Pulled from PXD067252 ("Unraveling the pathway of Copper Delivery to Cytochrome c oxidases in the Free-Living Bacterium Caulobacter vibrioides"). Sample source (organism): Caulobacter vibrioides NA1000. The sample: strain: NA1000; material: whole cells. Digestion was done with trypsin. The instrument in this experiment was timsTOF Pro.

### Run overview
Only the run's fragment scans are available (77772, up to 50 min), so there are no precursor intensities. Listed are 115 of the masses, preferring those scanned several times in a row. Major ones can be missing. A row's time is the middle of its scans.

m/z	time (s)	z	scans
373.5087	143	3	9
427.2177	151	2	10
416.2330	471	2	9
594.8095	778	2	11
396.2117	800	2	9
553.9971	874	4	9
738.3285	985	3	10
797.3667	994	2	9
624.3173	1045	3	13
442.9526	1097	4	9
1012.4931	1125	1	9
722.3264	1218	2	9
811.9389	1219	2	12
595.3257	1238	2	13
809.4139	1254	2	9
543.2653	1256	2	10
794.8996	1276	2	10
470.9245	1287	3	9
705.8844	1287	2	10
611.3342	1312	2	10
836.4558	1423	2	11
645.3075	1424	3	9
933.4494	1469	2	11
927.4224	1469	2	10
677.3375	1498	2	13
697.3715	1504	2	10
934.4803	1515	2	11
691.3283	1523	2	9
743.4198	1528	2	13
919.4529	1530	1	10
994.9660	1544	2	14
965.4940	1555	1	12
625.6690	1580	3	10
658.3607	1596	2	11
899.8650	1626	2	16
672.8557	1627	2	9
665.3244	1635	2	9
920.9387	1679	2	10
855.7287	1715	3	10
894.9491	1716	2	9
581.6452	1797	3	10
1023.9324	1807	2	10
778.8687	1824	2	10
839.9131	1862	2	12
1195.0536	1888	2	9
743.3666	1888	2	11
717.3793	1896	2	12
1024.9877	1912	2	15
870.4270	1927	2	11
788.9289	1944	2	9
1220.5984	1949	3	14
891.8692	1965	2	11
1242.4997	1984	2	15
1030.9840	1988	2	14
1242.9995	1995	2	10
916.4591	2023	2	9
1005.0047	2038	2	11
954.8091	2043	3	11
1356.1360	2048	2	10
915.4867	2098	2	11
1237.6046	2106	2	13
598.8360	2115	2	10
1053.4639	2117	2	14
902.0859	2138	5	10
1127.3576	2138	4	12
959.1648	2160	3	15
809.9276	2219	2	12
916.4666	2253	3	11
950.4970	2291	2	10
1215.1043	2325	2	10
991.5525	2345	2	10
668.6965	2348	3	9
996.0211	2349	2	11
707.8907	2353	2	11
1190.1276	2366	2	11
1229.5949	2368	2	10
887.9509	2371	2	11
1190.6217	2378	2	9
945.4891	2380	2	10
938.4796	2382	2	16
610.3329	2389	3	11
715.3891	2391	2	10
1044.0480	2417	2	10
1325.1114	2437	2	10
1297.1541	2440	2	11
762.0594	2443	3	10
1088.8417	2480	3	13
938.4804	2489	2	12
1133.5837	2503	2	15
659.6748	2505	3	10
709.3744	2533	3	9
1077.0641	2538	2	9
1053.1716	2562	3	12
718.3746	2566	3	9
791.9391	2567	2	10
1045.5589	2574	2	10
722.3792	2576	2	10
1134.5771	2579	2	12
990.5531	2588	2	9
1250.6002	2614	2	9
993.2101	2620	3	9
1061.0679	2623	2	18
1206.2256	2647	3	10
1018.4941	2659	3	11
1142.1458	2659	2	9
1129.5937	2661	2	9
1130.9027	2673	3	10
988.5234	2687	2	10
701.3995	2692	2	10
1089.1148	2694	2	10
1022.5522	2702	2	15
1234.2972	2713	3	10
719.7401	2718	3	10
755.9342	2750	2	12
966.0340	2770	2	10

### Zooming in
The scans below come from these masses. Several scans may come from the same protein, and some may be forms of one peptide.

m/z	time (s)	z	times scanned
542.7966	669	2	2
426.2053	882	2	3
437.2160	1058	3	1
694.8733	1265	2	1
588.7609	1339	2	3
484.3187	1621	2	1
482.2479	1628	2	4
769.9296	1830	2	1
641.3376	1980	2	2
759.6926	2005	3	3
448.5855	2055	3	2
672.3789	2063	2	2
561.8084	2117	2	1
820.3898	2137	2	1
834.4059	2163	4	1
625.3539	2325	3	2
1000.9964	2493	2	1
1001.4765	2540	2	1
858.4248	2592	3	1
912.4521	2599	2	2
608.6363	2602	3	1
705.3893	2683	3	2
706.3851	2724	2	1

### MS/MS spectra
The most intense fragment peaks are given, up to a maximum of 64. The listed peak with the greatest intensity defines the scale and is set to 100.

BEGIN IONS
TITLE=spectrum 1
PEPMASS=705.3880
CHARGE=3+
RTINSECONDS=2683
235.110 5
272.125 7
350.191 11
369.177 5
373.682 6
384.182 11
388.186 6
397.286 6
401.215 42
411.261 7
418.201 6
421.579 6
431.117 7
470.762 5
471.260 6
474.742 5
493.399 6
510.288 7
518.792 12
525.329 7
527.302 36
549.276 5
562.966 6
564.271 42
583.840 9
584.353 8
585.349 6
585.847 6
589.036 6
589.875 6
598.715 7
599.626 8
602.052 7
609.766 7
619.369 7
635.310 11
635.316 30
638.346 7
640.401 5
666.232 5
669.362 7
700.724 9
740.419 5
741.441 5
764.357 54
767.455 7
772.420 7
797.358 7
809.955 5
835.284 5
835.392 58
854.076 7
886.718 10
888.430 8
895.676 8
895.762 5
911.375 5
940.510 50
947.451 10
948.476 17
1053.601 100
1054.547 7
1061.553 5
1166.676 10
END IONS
Candidate peptides:
  SSGAKPLEIGLLLAEAYPER - 90%
Protein: ATP-dependent helicase hrpB (CCNA_01243, A0A0H3C8Z1)
Interpreted peaks: y3 +PER (401.215); y4 +Y (564.271); y5 +A (635.316); y6 +E (764.357); y7 +A (835.392); y7²⁺ (418.201); y8 +L (948.476); y8²⁺ (474.742); y9 +L (1061.553); b10 (940.510); b10²⁺ (470.762); b11 +L (1053.601); b11²⁺ (527.302); b12 +L (1166.676); b12²⁺ (583.840); b15²⁺ +LAE (740.419); y3-NH3 (384.182); y6-H2O²⁺ (373.682); b11-NH3²⁺ (518.792); internal AEA (272.125); internal PLEIG (510.288)

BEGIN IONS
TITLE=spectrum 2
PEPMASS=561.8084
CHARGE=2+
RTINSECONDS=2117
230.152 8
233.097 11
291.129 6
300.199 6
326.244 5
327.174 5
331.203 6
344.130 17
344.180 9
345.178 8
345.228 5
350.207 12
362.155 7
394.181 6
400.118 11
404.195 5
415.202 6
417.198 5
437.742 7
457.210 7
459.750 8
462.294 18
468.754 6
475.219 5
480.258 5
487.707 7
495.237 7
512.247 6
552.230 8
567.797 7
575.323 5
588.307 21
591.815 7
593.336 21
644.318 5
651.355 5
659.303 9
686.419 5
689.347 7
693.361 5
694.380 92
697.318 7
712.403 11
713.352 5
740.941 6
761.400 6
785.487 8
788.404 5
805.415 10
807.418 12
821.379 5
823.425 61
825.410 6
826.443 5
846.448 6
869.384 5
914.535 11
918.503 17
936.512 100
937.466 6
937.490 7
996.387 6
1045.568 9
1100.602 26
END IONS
Candidate peptides:
  SVLETMITTK - 99%
Protein: TetR-family transcriptional regulator (CCNA_03832, A0A0H3CE71)
Interpreted peaks: y4 (462.294); y5 +M (593.336); y6 +T (694.380); y7 +E (823.425); y8 +L (936.512); y8²⁺ (468.754); y2-H2O (230.152); y3-H2O (331.203); y5-H2O (575.323); y7-H2O (805.415); y8-H2O (918.503); y8-H2O²⁺ (459.750); internal TM (233.097); internal LET (344.180)

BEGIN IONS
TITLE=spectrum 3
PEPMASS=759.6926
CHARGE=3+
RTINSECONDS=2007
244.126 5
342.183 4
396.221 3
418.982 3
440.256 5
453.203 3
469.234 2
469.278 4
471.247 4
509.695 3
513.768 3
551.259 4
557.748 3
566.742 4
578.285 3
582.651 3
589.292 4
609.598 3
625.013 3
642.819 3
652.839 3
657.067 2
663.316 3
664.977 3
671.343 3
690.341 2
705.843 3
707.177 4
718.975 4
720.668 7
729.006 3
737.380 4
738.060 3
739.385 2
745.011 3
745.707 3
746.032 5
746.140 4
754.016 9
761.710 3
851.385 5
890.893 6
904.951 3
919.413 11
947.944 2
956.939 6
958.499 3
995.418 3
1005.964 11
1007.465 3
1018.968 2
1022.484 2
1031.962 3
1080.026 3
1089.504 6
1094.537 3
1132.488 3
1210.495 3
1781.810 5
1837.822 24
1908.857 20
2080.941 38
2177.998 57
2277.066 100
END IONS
Candidate peptides:
  VPATAGPTYVSTHGSPWDYDR - 90%
Protein: Alkaline phosphatase (CCNA_02545, A0A0H3CCE1)
Interpreted peaks: y3 +YDR (453.203); y6 +PWD (851.385); y8 +GS (995.418); y9 +H (1132.488); y9²⁺ (566.742); y15²⁺ (890.893); y16 +G (1837.822); y16²⁺ (919.413); y17 +A (1908.857); y19 +AT (2080.941); y20 +P (2177.998); y20²⁺ (1089.504); b5 (440.256); y9-H2O²⁺ (557.748); y19-H2O²⁺ (1031.962); prec-NH3³⁺ (754.016); prec (2277.066)

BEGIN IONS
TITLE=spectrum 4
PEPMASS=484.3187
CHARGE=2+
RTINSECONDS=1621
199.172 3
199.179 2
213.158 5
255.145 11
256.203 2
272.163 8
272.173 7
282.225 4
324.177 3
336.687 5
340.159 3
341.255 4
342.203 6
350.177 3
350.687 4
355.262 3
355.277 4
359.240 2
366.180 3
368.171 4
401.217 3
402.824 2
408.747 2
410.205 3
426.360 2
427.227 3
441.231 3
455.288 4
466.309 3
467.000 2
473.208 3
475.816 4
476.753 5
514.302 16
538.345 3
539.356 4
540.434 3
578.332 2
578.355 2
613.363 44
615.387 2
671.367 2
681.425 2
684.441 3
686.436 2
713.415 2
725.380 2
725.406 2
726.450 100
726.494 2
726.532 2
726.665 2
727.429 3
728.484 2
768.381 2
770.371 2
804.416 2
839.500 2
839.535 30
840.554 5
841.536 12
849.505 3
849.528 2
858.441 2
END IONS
Candidate peptides:
  KIIVLEPR - 99%
Protein: ATP-dependent helicase hrpB (CCNA_01243, A0A0H3C8Z1)
Interpreted peaks: y2 +PR (272.173); y3 +E (401.217); y4 +L (514.302); y5 +V (613.363); y6 +I (726.450); y7 +I (839.535); b3 +KII (355.277); y2-NH3 (255.145); internal IV (213.158); internal VLE (342.203); internal IVLE (455.288)

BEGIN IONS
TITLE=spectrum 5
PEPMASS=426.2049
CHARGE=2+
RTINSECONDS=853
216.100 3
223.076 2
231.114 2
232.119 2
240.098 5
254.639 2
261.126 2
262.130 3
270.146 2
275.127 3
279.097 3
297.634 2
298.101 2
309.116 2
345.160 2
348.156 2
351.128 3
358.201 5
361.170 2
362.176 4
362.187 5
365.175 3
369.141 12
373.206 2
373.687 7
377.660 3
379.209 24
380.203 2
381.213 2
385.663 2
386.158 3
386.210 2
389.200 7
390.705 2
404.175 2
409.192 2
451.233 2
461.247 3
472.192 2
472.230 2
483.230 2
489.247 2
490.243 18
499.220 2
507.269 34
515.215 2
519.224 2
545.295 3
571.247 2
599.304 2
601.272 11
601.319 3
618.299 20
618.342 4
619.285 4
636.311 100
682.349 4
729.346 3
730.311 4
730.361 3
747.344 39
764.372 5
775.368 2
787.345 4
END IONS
Candidate peptides:
  SQEQFGR - 99%
Protein: TetR-family transcriptional regulator (CCNA_03832, A0A0H3CE71)
Interpreted peaks: y3 +FGR (379.209); y4 +Q (507.269); y5 +E (636.311); y6 +Q (764.372); b2 +SQ (216.100); y3-NH3 (362.187); y4-NH3 (490.243); y5-H2O (618.299); y5-NH3 (619.285); y6-NH3 (747.344); y6-H2O²⁺ (373.687)

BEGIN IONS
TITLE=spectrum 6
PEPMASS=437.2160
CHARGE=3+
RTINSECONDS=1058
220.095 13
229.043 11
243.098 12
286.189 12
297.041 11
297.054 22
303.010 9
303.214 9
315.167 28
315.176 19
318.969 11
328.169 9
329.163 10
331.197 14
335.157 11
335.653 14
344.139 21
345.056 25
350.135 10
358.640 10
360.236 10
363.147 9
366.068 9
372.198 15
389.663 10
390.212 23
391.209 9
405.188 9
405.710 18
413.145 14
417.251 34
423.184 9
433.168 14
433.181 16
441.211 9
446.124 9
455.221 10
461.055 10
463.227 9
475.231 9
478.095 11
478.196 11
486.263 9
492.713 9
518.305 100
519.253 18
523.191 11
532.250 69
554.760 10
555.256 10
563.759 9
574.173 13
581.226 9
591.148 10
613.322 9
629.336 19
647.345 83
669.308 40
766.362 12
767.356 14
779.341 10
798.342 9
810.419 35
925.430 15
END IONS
Candidate peptides:
  ALEADYETGGRK - 99%
Protein: Alkaline phosphatase (CCNA_02545, A0A0H3CCE1)
Interpreted peaks: y2 +RK (303.214); y3 +G (360.236); y4 +G (417.251); y5 +T (518.305); y6 +E (647.345); y7 +Y (810.419); y7²⁺ (405.710); y8 +D (925.430); y8²⁺ (463.227); y2-NH3 (286.189); y6-H2O (629.336); y6-H2O²⁺ (315.176); y10-NH3²⁺ (554.760); internal ADY (350.135); internal TGGR (372.198)

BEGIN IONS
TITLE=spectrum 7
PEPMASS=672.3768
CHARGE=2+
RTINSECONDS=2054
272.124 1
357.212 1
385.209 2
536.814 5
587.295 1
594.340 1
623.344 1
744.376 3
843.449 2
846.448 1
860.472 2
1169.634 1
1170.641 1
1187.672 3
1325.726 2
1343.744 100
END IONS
Candidate peptides:
  VGDIVVAFRPDR - 90%
Protein: Alkaline phosphatase (CCNA_02545, A0A0H3CCE1)
Interpreted peaks: y7 (860.472); y9²⁺ +IV (536.814); y10 +D (1187.672); y10²⁺ (594.340); b3 +VGD (272.124); b4 +I (385.209); b11 (1169.634); y6-NH3 (744.376); y7-NH3 (843.449); y10-NH3 (1170.641); a4 (357.212); prec (1343.744)

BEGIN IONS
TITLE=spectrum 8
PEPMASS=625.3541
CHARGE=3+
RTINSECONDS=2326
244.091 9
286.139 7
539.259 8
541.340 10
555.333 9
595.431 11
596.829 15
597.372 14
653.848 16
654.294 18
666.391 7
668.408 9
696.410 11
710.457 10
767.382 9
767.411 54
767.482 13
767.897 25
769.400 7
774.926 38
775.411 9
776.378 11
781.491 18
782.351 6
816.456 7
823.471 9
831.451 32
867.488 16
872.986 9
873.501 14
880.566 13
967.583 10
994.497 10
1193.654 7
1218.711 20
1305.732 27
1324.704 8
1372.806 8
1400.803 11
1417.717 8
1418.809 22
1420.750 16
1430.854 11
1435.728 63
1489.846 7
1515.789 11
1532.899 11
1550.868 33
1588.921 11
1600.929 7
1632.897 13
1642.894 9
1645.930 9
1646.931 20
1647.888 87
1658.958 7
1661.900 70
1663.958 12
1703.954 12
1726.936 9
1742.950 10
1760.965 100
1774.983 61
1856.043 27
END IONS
Candidate peptides: no peptide assigned

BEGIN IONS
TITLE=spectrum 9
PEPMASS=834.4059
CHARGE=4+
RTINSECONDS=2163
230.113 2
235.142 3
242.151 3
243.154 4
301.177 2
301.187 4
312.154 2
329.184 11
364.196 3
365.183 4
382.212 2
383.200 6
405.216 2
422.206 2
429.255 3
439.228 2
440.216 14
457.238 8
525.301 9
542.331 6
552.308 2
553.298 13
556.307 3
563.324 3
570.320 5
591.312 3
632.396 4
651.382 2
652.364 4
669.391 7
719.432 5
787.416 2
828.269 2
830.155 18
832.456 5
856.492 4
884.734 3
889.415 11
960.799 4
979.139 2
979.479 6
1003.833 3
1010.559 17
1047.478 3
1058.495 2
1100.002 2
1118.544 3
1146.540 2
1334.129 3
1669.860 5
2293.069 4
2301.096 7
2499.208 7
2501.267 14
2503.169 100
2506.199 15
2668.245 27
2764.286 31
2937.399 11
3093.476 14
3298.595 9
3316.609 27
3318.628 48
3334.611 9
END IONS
Candidate peptides:
  QLSAGIVYPNGYQSHAFTETC[Carbamidomethyl]PGHSTLLTGK - 90%
Protein: Alkaline phosphatase (CCNA_02545, A0A0H3CCE1)
Interpreted peaks: y6 (632.396); y7 +S (719.432); y8 +H (856.492); y10 +PG (1010.559); y21²⁺ (1146.540); y23 +PN (2503.169); y24³⁺ +Y (889.415); y27³⁺ +GIV (979.139); y29 +SA (3093.476); b2 +QL (242.151); b3 +S (329.184); b5 +AG (457.238); b6 +I (570.320); b7 +V (669.391); b8 +Y (832.456); b3-NH3 (312.154); b4-H2O (382.212); b4-NH3 (383.200); b5-H2O (439.228); b5-NH3 (440.216); b6-H2O (552.308); b6-NH3 (553.298); b7-H2O (651.382); b7-NH3 (652.364); a3 (301.187); a6 (542.331); prec-NH3⁴⁺ (830.155); prec (3334.611); y27³⁺ M+1 (979.479)

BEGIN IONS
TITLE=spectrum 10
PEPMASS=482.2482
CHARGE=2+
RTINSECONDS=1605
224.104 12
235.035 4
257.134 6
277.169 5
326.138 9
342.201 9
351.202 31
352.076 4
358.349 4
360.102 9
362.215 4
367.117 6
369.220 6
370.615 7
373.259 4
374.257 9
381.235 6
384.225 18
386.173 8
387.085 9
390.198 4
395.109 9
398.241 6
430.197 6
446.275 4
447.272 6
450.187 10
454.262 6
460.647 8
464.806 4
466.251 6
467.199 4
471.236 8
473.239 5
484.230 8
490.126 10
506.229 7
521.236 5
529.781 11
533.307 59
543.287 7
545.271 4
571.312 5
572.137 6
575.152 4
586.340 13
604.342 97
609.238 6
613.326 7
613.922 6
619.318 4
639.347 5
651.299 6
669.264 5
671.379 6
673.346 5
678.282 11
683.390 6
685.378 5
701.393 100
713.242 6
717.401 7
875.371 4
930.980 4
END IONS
Candidate peptides:
  FDPASGITR - 99%
Protein: ATP-dependent helicase hrpB (CCNA_01243, A0A0H3C8Z1)
Interpreted peaks: y4 (446.275); y5 +S (533.307); y6 +A (604.342); y7 +P (701.393); y7²⁺ (351.202); y6-H2O (586.340); y7-H2O (683.390); y7-H2O²⁺ (342.201); prec-H2O²⁺ (473.239)

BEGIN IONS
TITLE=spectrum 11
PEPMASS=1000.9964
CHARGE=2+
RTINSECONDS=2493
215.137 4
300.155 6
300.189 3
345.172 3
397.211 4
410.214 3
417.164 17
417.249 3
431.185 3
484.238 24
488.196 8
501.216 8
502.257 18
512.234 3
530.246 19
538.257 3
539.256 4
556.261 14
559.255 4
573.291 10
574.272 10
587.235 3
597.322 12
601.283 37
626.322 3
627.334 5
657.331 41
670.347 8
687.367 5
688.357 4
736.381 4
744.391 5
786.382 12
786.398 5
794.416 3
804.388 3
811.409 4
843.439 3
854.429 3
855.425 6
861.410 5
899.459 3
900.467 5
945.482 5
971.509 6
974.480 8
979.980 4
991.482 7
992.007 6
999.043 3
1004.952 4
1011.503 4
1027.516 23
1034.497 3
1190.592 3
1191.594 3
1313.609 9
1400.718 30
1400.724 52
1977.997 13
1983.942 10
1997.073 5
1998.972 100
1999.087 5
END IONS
Candidate peptides:
  SDVDIAPLYGALEPAAQDR - 90%
Protein: ATP-dependent helicase hrpB (CCNA_01243, A0A0H3C8Z1)
Interpreted peaks: y6 (657.331); y7 +E (786.382); y8 +L (899.459); y10 +GA (1027.516); y13 +PLY (1400.718); y14²⁺ +A (736.381); b4 (417.164); b5 +I (530.246); b6 +A (601.283); b9 +PLY (974.480); b5-H2O (512.234); a6 (573.291); internal DIA (300.155); internal DIAP (397.211)

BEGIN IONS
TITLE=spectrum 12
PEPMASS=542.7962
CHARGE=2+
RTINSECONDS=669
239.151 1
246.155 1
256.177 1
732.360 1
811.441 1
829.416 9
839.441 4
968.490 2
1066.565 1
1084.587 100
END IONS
Candidate peptides:
  VRPGQTAEAR - 90%
Protein: Alkaline phosphatase (CCNA_02545, A0A0H3CCE1)
Interpreted peaks: y2 +AR (246.155); y7 (732.360); y8 +P (829.416); b2 +VR (256.177); b8 (839.441); y9-NH3 (968.490); b2-NH3 (239.151); a8 (811.441); prec (1084.587)

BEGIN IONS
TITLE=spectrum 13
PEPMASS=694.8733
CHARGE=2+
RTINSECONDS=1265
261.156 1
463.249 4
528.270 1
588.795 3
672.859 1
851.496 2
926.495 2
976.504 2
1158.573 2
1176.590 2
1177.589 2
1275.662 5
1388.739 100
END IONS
Candidate peptides:
  LVAEDRLETTGGK - 99%
Protein: ATP-dependent helicase hrpB (CCNA_01243, A0A0H3C8Z1)
Interpreted peaks: y3 +GGK (261.156); y5 +TT (463.249); y9 (976.504); y11 +AE (1176.590); y11²⁺ (588.795); y12 +V (1275.662); b5 (528.270); b8 +RLE (926.495); y11-H2O (1158.573); prec (1388.739); y11 M+1 (1177.589)

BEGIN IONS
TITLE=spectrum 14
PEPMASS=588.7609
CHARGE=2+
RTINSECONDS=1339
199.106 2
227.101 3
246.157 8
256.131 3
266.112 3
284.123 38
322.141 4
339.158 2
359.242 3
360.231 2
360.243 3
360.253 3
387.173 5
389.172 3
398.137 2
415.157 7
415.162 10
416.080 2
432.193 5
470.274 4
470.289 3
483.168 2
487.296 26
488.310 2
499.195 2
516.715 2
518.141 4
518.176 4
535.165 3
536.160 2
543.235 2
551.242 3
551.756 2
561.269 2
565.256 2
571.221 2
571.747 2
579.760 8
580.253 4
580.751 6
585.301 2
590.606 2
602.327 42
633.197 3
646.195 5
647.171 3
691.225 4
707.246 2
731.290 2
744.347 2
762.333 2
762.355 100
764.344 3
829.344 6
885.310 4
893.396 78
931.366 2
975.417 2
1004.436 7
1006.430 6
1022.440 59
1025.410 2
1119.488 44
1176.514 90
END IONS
Candidate peptides:
  GPEMC[Carbamidomethyl]DQIAR - 99%
Protein: Alkaline phosphatase (CCNA_02545, A0A0H3CCE1)
Interpreted peaks: y2 +AR (246.157); y3 +I (359.242); y4 +Q (487.296); y5 +D (602.327); y6 +C[Carbamidomethyl] (762.355); y7 +M (893.396); y8 +E (1022.440); y9 +P (1119.488); b3 +GPE (284.123); b4 +M (415.162); b8 (931.366); y4-NH3 (470.274); y5-NH3 (585.301); y6-H2O (744.347); y8-H2O (1004.436); y9-H2O²⁺ (551.242); b3-H2O (266.112); a3 (256.131); prec-H2O²⁺ (579.760); prec-NH3²⁺ (580.253); prec (1176.514); internal PE-CO (199.106); internal PE (227.101); internal PEMC[Carbamidomethyl] (518.176); internal MC[Carbamidomethyl]DQ (535.165); internal PEMC[Carbamidomethyl]D (633.197)

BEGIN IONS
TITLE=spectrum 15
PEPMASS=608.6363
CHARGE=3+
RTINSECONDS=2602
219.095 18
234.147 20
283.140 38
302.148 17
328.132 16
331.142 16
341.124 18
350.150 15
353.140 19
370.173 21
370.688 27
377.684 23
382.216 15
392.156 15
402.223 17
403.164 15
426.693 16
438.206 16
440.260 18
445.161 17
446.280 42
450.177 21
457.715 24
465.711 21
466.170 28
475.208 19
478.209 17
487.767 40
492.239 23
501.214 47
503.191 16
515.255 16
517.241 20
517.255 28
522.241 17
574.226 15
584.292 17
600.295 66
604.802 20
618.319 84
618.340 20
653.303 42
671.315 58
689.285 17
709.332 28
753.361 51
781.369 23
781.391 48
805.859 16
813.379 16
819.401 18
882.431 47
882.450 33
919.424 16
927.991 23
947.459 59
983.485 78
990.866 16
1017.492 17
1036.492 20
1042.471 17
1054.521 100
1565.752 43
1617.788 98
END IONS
Candidate peptides:
  AVSPANMVATTYGDWLK - 90%
Protein: Alkaline phosphatase (CCNA_02545, A0A0H3CCE1)
Interpreted peaks: y3 +WLK (446.280); y5 +GD (618.319); y6 +Y (781.391); y7 +T (882.431); y8 +T (983.485); y8²⁺ (492.239); y9 +A (1054.521); b7 (671.315); y9-H2O (1036.492); b7-H2O (653.303); b8-NH3 (753.361); internal PAN (283.140); internal SPAN (370.173)

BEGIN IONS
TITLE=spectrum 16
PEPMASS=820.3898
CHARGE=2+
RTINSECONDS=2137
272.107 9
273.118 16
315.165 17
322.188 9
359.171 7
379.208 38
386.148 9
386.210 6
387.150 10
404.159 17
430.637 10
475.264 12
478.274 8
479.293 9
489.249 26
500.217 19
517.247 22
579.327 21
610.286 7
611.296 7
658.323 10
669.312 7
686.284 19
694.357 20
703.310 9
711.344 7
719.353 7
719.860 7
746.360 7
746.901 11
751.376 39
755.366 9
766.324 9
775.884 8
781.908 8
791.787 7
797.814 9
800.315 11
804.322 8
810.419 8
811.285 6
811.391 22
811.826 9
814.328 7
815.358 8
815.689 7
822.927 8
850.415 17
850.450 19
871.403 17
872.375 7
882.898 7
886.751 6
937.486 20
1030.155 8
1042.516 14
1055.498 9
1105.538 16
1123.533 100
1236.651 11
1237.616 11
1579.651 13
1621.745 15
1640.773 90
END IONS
Candidate peptides:
  MASNLGESVGDTVGFR - 99%
Protein: ATP-dependent helicase hrpB (CCNA_01243, A0A0H3C8Z1)
Interpreted peaks: y2 +FR (322.188); y3 +G (379.208); y4 +V (478.274); y5 +T (579.327); y6 +D (694.357); y7 +G (751.376); y8 +V (850.450); y9 +S (937.486); y11 +GE (1123.533); y14²⁺ +SNL (719.353); b4 (404.159); b5 +L (517.247); b7 +GE (703.310); y11-H2O (1105.538); y15-NH3²⁺ (746.360); b3-H2O (272.107); b4-H2O (386.148); b5-NH3 (500.217); b7-NH3 (686.284); b9-H2O (871.403); b9-NH3 (872.375); a5 (489.249); prec-H2O²⁺ (811.391); internal ASN (273.118); internal SNL (315.165); y14²⁺ M+1 (719.860)

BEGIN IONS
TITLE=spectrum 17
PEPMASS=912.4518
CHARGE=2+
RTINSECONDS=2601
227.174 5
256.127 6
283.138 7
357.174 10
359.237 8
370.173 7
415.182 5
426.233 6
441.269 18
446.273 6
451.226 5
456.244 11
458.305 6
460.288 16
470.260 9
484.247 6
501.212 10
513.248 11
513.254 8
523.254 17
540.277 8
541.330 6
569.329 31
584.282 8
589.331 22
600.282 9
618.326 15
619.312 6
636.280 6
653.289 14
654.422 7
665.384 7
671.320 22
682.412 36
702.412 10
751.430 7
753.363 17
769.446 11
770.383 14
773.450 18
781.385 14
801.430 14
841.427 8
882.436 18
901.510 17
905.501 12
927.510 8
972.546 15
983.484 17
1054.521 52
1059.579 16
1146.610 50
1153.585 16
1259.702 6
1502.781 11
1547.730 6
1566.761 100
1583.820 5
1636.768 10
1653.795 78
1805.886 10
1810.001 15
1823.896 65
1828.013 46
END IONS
Same neutral mass as scan 15, at another charge and at about the same time. Recurring here: that scan's b7, y3, y5, y6, y7, y8 and y9.
Candidate peptides:
  AVSPANMVATTYGDWLK - 99%
Protein: Alkaline phosphatase (CCNA_02545, A0A0H3CCE1)
Interpreted peaks: y3 +WLK (446.273); y5 +GD (618.326); y6 +Y (781.385); y7 +T (882.436); y8 +T (983.484); y9 +A (1054.521); y10 +V (1153.585); y14 (1566.761); y15 +S (1653.795); b5 (426.233); b6 +N (540.277); b7 +M (671.320); b8 +V (770.383); b9 +A (841.427); y15-NH3 (1636.768); b6-NH3 (523.254); b8-NH3 (753.363); prec (1823.896); internal SPA (256.127); internal PAN (283.138); internal SPAN (370.173); internal PANMV (513.248); internal PANMVA (584.282)

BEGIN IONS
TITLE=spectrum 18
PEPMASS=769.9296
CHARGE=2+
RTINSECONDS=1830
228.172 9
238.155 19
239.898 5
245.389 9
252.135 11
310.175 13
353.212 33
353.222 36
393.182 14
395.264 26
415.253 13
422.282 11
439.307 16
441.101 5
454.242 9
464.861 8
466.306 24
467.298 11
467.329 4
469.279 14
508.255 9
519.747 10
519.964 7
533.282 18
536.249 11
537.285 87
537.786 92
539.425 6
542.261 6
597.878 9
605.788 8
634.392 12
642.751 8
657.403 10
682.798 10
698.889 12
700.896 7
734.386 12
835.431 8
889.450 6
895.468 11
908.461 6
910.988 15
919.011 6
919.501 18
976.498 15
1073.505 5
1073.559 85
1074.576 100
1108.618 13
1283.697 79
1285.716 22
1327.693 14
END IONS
Candidate peptides:
  AALPIPAATTEAEKR - 90%
Protein: Alkaline phosphatase (CCNA_02545, A0A0H3CCE1)
Interpreted peaks: y9 (976.498); y10 +P (1073.559); y10²⁺ (537.285); y12 +PI (1283.697); y13²⁺ +L (698.889); b4 (353.222); b5 +I (466.306); b7 +PA (634.392); b3-H2O (238.155); a3 (228.172); internal ALPI (395.264); y10²⁺ M+1 (537.786)

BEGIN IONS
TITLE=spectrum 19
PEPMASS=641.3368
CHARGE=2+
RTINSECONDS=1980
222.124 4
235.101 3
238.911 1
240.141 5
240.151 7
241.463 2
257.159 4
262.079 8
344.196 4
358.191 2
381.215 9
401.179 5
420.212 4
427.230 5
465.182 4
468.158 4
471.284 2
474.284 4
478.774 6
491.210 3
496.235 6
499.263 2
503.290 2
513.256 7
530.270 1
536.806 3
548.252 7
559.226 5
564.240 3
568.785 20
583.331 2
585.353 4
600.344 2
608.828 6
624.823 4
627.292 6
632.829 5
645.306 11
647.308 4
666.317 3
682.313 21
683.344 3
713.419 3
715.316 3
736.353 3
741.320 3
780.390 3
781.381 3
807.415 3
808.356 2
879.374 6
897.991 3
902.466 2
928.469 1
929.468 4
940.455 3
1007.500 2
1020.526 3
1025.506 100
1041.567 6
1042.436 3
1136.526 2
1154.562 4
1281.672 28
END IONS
Candidate peptides:
  KQPFVWDYAK - 99%
Protein: Alkaline phosphatase (CCNA_02545, A0A0H3CCE1)
Interpreted peaks: y3 +YAK (381.215); y4 +D (496.235); y5 +W (682.313); y6 +V (781.381); y7 +F (928.469); y8 +P (1025.506); y8²⁺ (513.256); b2 +KQ (257.159); b5 +PFV (600.344); y8-H2O (1007.500); y9-NH3 (1136.526); b5-NH3 (583.331); prec-NH3²⁺ (632.829); internal PFV (344.196); internal VWD (401.179); internal PFVW (530.270); internal VWDY (564.240); internal PFVWDY (808.356)

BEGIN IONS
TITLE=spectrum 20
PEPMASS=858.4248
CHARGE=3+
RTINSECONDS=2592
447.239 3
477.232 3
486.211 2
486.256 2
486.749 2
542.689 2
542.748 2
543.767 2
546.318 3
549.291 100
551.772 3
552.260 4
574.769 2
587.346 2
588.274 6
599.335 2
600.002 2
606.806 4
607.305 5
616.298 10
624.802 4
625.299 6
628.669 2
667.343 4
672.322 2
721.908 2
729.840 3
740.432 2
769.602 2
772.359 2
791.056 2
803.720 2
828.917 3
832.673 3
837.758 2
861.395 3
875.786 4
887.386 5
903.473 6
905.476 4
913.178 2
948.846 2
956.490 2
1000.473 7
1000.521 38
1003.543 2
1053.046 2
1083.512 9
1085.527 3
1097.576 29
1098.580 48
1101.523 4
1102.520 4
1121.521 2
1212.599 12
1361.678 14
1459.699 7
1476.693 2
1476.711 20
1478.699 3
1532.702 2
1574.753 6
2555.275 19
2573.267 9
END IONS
Candidate peptides:
  WGTKDPSDLTFLDPPPAAAFAEAR - 90%
Protein: ATP-dependent helicase hrpB (CCNA_01243, A0A0H3C8Z1)
Interpreted peaks: y9 (903.473); y10 +P (1000.521); y11 +P (1097.576); y11²⁺ (549.291); y12 +D (1212.599); y12²⁺ (606.806); b5 (588.274); b7 +PS (772.359); b8 +D (887.386); b9 +L (1000.473); b10 +T (1101.523); b11²⁺ +F (624.802); b12 +L (1361.678); b13 +D (1476.693); b10-H2O (1083.512); b10-NH3²⁺ (542.748); b12-H2O²⁺ (672.322); b13-NH3 (1459.699); b13-H2O²⁺ (729.840); prec (2573.267); internal DLTF (477.232); y12²⁺ M+1 (607.305); b11²⁺ M+1 (625.299); b10 M+1 (1102.520)

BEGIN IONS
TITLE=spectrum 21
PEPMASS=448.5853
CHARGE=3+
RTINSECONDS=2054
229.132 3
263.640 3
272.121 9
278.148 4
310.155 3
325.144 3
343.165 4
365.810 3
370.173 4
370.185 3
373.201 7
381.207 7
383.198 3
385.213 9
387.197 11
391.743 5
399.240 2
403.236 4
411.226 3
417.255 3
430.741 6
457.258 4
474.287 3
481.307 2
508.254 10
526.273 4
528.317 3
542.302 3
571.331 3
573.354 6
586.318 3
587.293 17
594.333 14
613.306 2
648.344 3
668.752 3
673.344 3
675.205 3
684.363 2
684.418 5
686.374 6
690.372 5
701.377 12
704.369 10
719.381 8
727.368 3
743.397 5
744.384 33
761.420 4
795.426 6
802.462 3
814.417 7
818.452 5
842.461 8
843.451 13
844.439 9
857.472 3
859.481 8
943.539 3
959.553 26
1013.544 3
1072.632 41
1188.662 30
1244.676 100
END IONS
Same neutral mass as scan 7, at another charge and at about the same time. Shared peaks include scan 7's b3, b4 and y10²⁺.
Candidate peptides:
  VGDIVVAFRPDR - 99%
Protein: Alkaline phosphatase (CCNA_02545, A0A0H3CCE1)
Interpreted peaks: y3 +PDR (387.197); y5 +FR (690.372); y6 +A (761.420); y6²⁺ (381.207); y7²⁺ +V (430.741); y8 +V (959.553); y9 +I (1072.632); y10²⁺ +D (594.333); y11 +G (1244.676); b3 +VGD (272.121); b4 +I (385.213); y3-NH3 (370.173); y4-NH3 (526.273); y4-NH3²⁺ (263.640); y5-NH3 (673.344); y6-H2O (743.397); y6-NH3 (744.384); y7-H2O (842.461); y7-NH3 (843.451); internal VAFR (474.287)

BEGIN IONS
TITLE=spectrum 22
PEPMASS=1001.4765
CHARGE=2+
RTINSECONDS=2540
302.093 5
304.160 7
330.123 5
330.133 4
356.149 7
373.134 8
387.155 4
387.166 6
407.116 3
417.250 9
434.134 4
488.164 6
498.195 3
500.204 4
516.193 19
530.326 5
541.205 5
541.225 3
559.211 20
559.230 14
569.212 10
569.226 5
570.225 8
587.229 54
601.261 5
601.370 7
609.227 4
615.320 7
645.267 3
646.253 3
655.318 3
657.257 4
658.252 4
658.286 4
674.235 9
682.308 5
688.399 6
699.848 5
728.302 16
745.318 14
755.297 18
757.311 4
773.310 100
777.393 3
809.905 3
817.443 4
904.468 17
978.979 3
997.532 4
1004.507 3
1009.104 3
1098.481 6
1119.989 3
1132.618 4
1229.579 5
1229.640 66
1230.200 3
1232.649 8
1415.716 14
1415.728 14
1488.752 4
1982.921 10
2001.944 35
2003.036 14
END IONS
Candidate peptides:
  DVDGEAWPDLSESALIER - 99%
Protein: ATP-dependent helicase hrpB (CCNA_01243, A0A0H3C8Z1)
Interpreted peaks: y2 +ER (304.160); y3 +I (417.250); y4 +L (530.326); y5 +A (601.370); y6 +S (688.399); y7 +E (817.443); y8 +S (904.468); y11 +PDL (1229.640); y11²⁺ (615.320); y12 +W (1415.716); b3 +DVD (330.133); b4 +G (387.155); b5 +E (516.193); b6 +A (587.229); b7 +W (773.310); b10 +PDL (1098.481); y12-NH3²⁺ (699.848); b6-H2O (569.226); b7-H2O (755.297); a7 (745.318); prec (2001.944); internal DGEA (373.134); internal EAW (387.166)

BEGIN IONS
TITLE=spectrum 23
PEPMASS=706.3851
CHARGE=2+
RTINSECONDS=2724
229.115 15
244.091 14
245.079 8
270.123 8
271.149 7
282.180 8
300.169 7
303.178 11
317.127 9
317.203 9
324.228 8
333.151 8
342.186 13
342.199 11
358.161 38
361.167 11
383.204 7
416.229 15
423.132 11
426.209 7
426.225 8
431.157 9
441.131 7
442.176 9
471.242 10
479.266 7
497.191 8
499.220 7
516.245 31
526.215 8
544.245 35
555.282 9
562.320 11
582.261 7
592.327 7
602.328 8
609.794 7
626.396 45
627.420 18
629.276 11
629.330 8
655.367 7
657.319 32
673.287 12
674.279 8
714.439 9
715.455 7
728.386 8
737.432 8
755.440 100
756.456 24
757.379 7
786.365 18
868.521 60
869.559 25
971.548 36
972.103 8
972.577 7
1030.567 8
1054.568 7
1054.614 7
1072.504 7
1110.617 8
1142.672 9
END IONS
Candidate peptides:
  LDEWLEPLLAGR - 99%
Protein: ATP-dependent helicase hrpB (CCNA_01243, A0A0H3C8Z1)
Interpreted peaks: y3 +AGR (303.178); y6 +PLL (626.396); y7 +E (755.440); y8 +L (868.521); y9 +W (1054.614); y10²⁺ +E (592.327); b2 +LD (229.115); b3 +E (358.161); b4 +W (544.245); b5 +L (657.319); b6 +E (786.365); y7-H2O (737.432); a4 (516.245); a5 (629.330); internal WL (300.169); internal PLL (324.228); internal DEW (431.157)

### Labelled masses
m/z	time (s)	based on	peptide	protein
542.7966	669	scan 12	VRPGQTAEAR	Alkaline phosphatase (A0A0H3CCE1)
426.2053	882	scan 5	SQEQFGR	TetR-family transcriptional regulator (A0A0H3CE71)
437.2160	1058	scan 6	ALEADYETGGRK	Alkaline phosphatase (A0A0H3CCE1)
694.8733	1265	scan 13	LVAEDRLETTGGK	ATP-dependent helicase hrpB (A0A0H3C8Z1)
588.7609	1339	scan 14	GPEMC[Carbamidomethyl]DQIAR	Alkaline phosphatase (A0A0H3CCE1)
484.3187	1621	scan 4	KIIVLEPR	ATP-dependent helicase hrpB (A0A0H3C8Z1)
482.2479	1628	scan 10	FDPASGITR	ATP-dependent helicase hrpB (A0A0H3C8Z1)
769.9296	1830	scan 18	AALPIPAATTEAEKR	Alkaline phosphatase (A0A0H3CCE1)
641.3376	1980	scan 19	KQPFVWDYAK	Alkaline phosphatase (A0A0H3CCE1)
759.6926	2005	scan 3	VPATAGPTYVSTHGSPWDYDR	Alkaline phosphatase (A0A0H3CCE1)
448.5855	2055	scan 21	VGDIVVAFRPDR	Alkaline phosphatase (A0A0H3CCE1)
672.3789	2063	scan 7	VGDIVVAFRPDR	Alkaline phosphatase (A0A0H3CCE1)
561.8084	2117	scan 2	SVLETMITTK	TetR-family transcriptional regulator (A0A0H3CE71)
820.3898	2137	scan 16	MASNLGESVGDTVGFR	ATP-dependent helicase hrpB (A0A0H3C8Z1)
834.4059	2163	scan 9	QLSAGIVYPNGYQSHAFTETC[Carbamidomethyl]PGHSTLLTGK	Alkaline phosphatase (A0A0H3CCE1)
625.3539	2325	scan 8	no label	-
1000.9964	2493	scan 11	SDVDIAPLYGALEPAAQDR	ATP-dependent helicase hrpB (A0A0H3C8Z1)
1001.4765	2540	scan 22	DVDGEAWPDLSESALIER	ATP-dependent helicase hrpB (A0A0H3C8Z1)
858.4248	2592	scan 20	WGTKDPSDLTFLDPPPAAAFAEAR	ATP-dependent helicase hrpB (A0A0H3C8Z1)
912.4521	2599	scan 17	AVSPANMVATTYGDWLK	Alkaline phosphatase (A0A0H3CCE1)
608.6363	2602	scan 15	AVSPANMVATTYGDWLK	Alkaline phosphatase (A0A0H3CCE1)
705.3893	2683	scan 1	SSGAKPLEIGLLLAEAYPER	ATP-dependent helicase hrpB (A0A0H3C8Z1)
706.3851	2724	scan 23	LDEWLEPLLAGR	ATP-dependent helicase hrpB (A0A0H3C8Z1)

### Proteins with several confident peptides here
- Scans 1, 4, 10, 11, 13, 16, 20, 22 and 23: 9 peptides of ATP-dependent helicase hrpB (CCNA_01243, A0A0H3C8Z1). These scans cover residues 59-66, 77-92, 248-266, 308-316, 377-400, 498-517, 583-595 and 656-685 of its 823 residues.
- Scans 2 and 5: 2 peptides of TetR-family transcriptional regulator (CCNA_03832, A0A0H3CE71). These scans cover residues 92-101 and 181-187 of its 202 residues.
- Scans 3, 6, 7, 9, 12, 14, 15, 17, 18, 19 and 21: 9 peptides of Alkaline phosphatase (CCNA_02545, A0A0H3CCE1). These scans cover residues 52-82, 121-137, 179-188, 205-214, 231-242, 245-259, 312-321 and 471-503 of its 557 residues.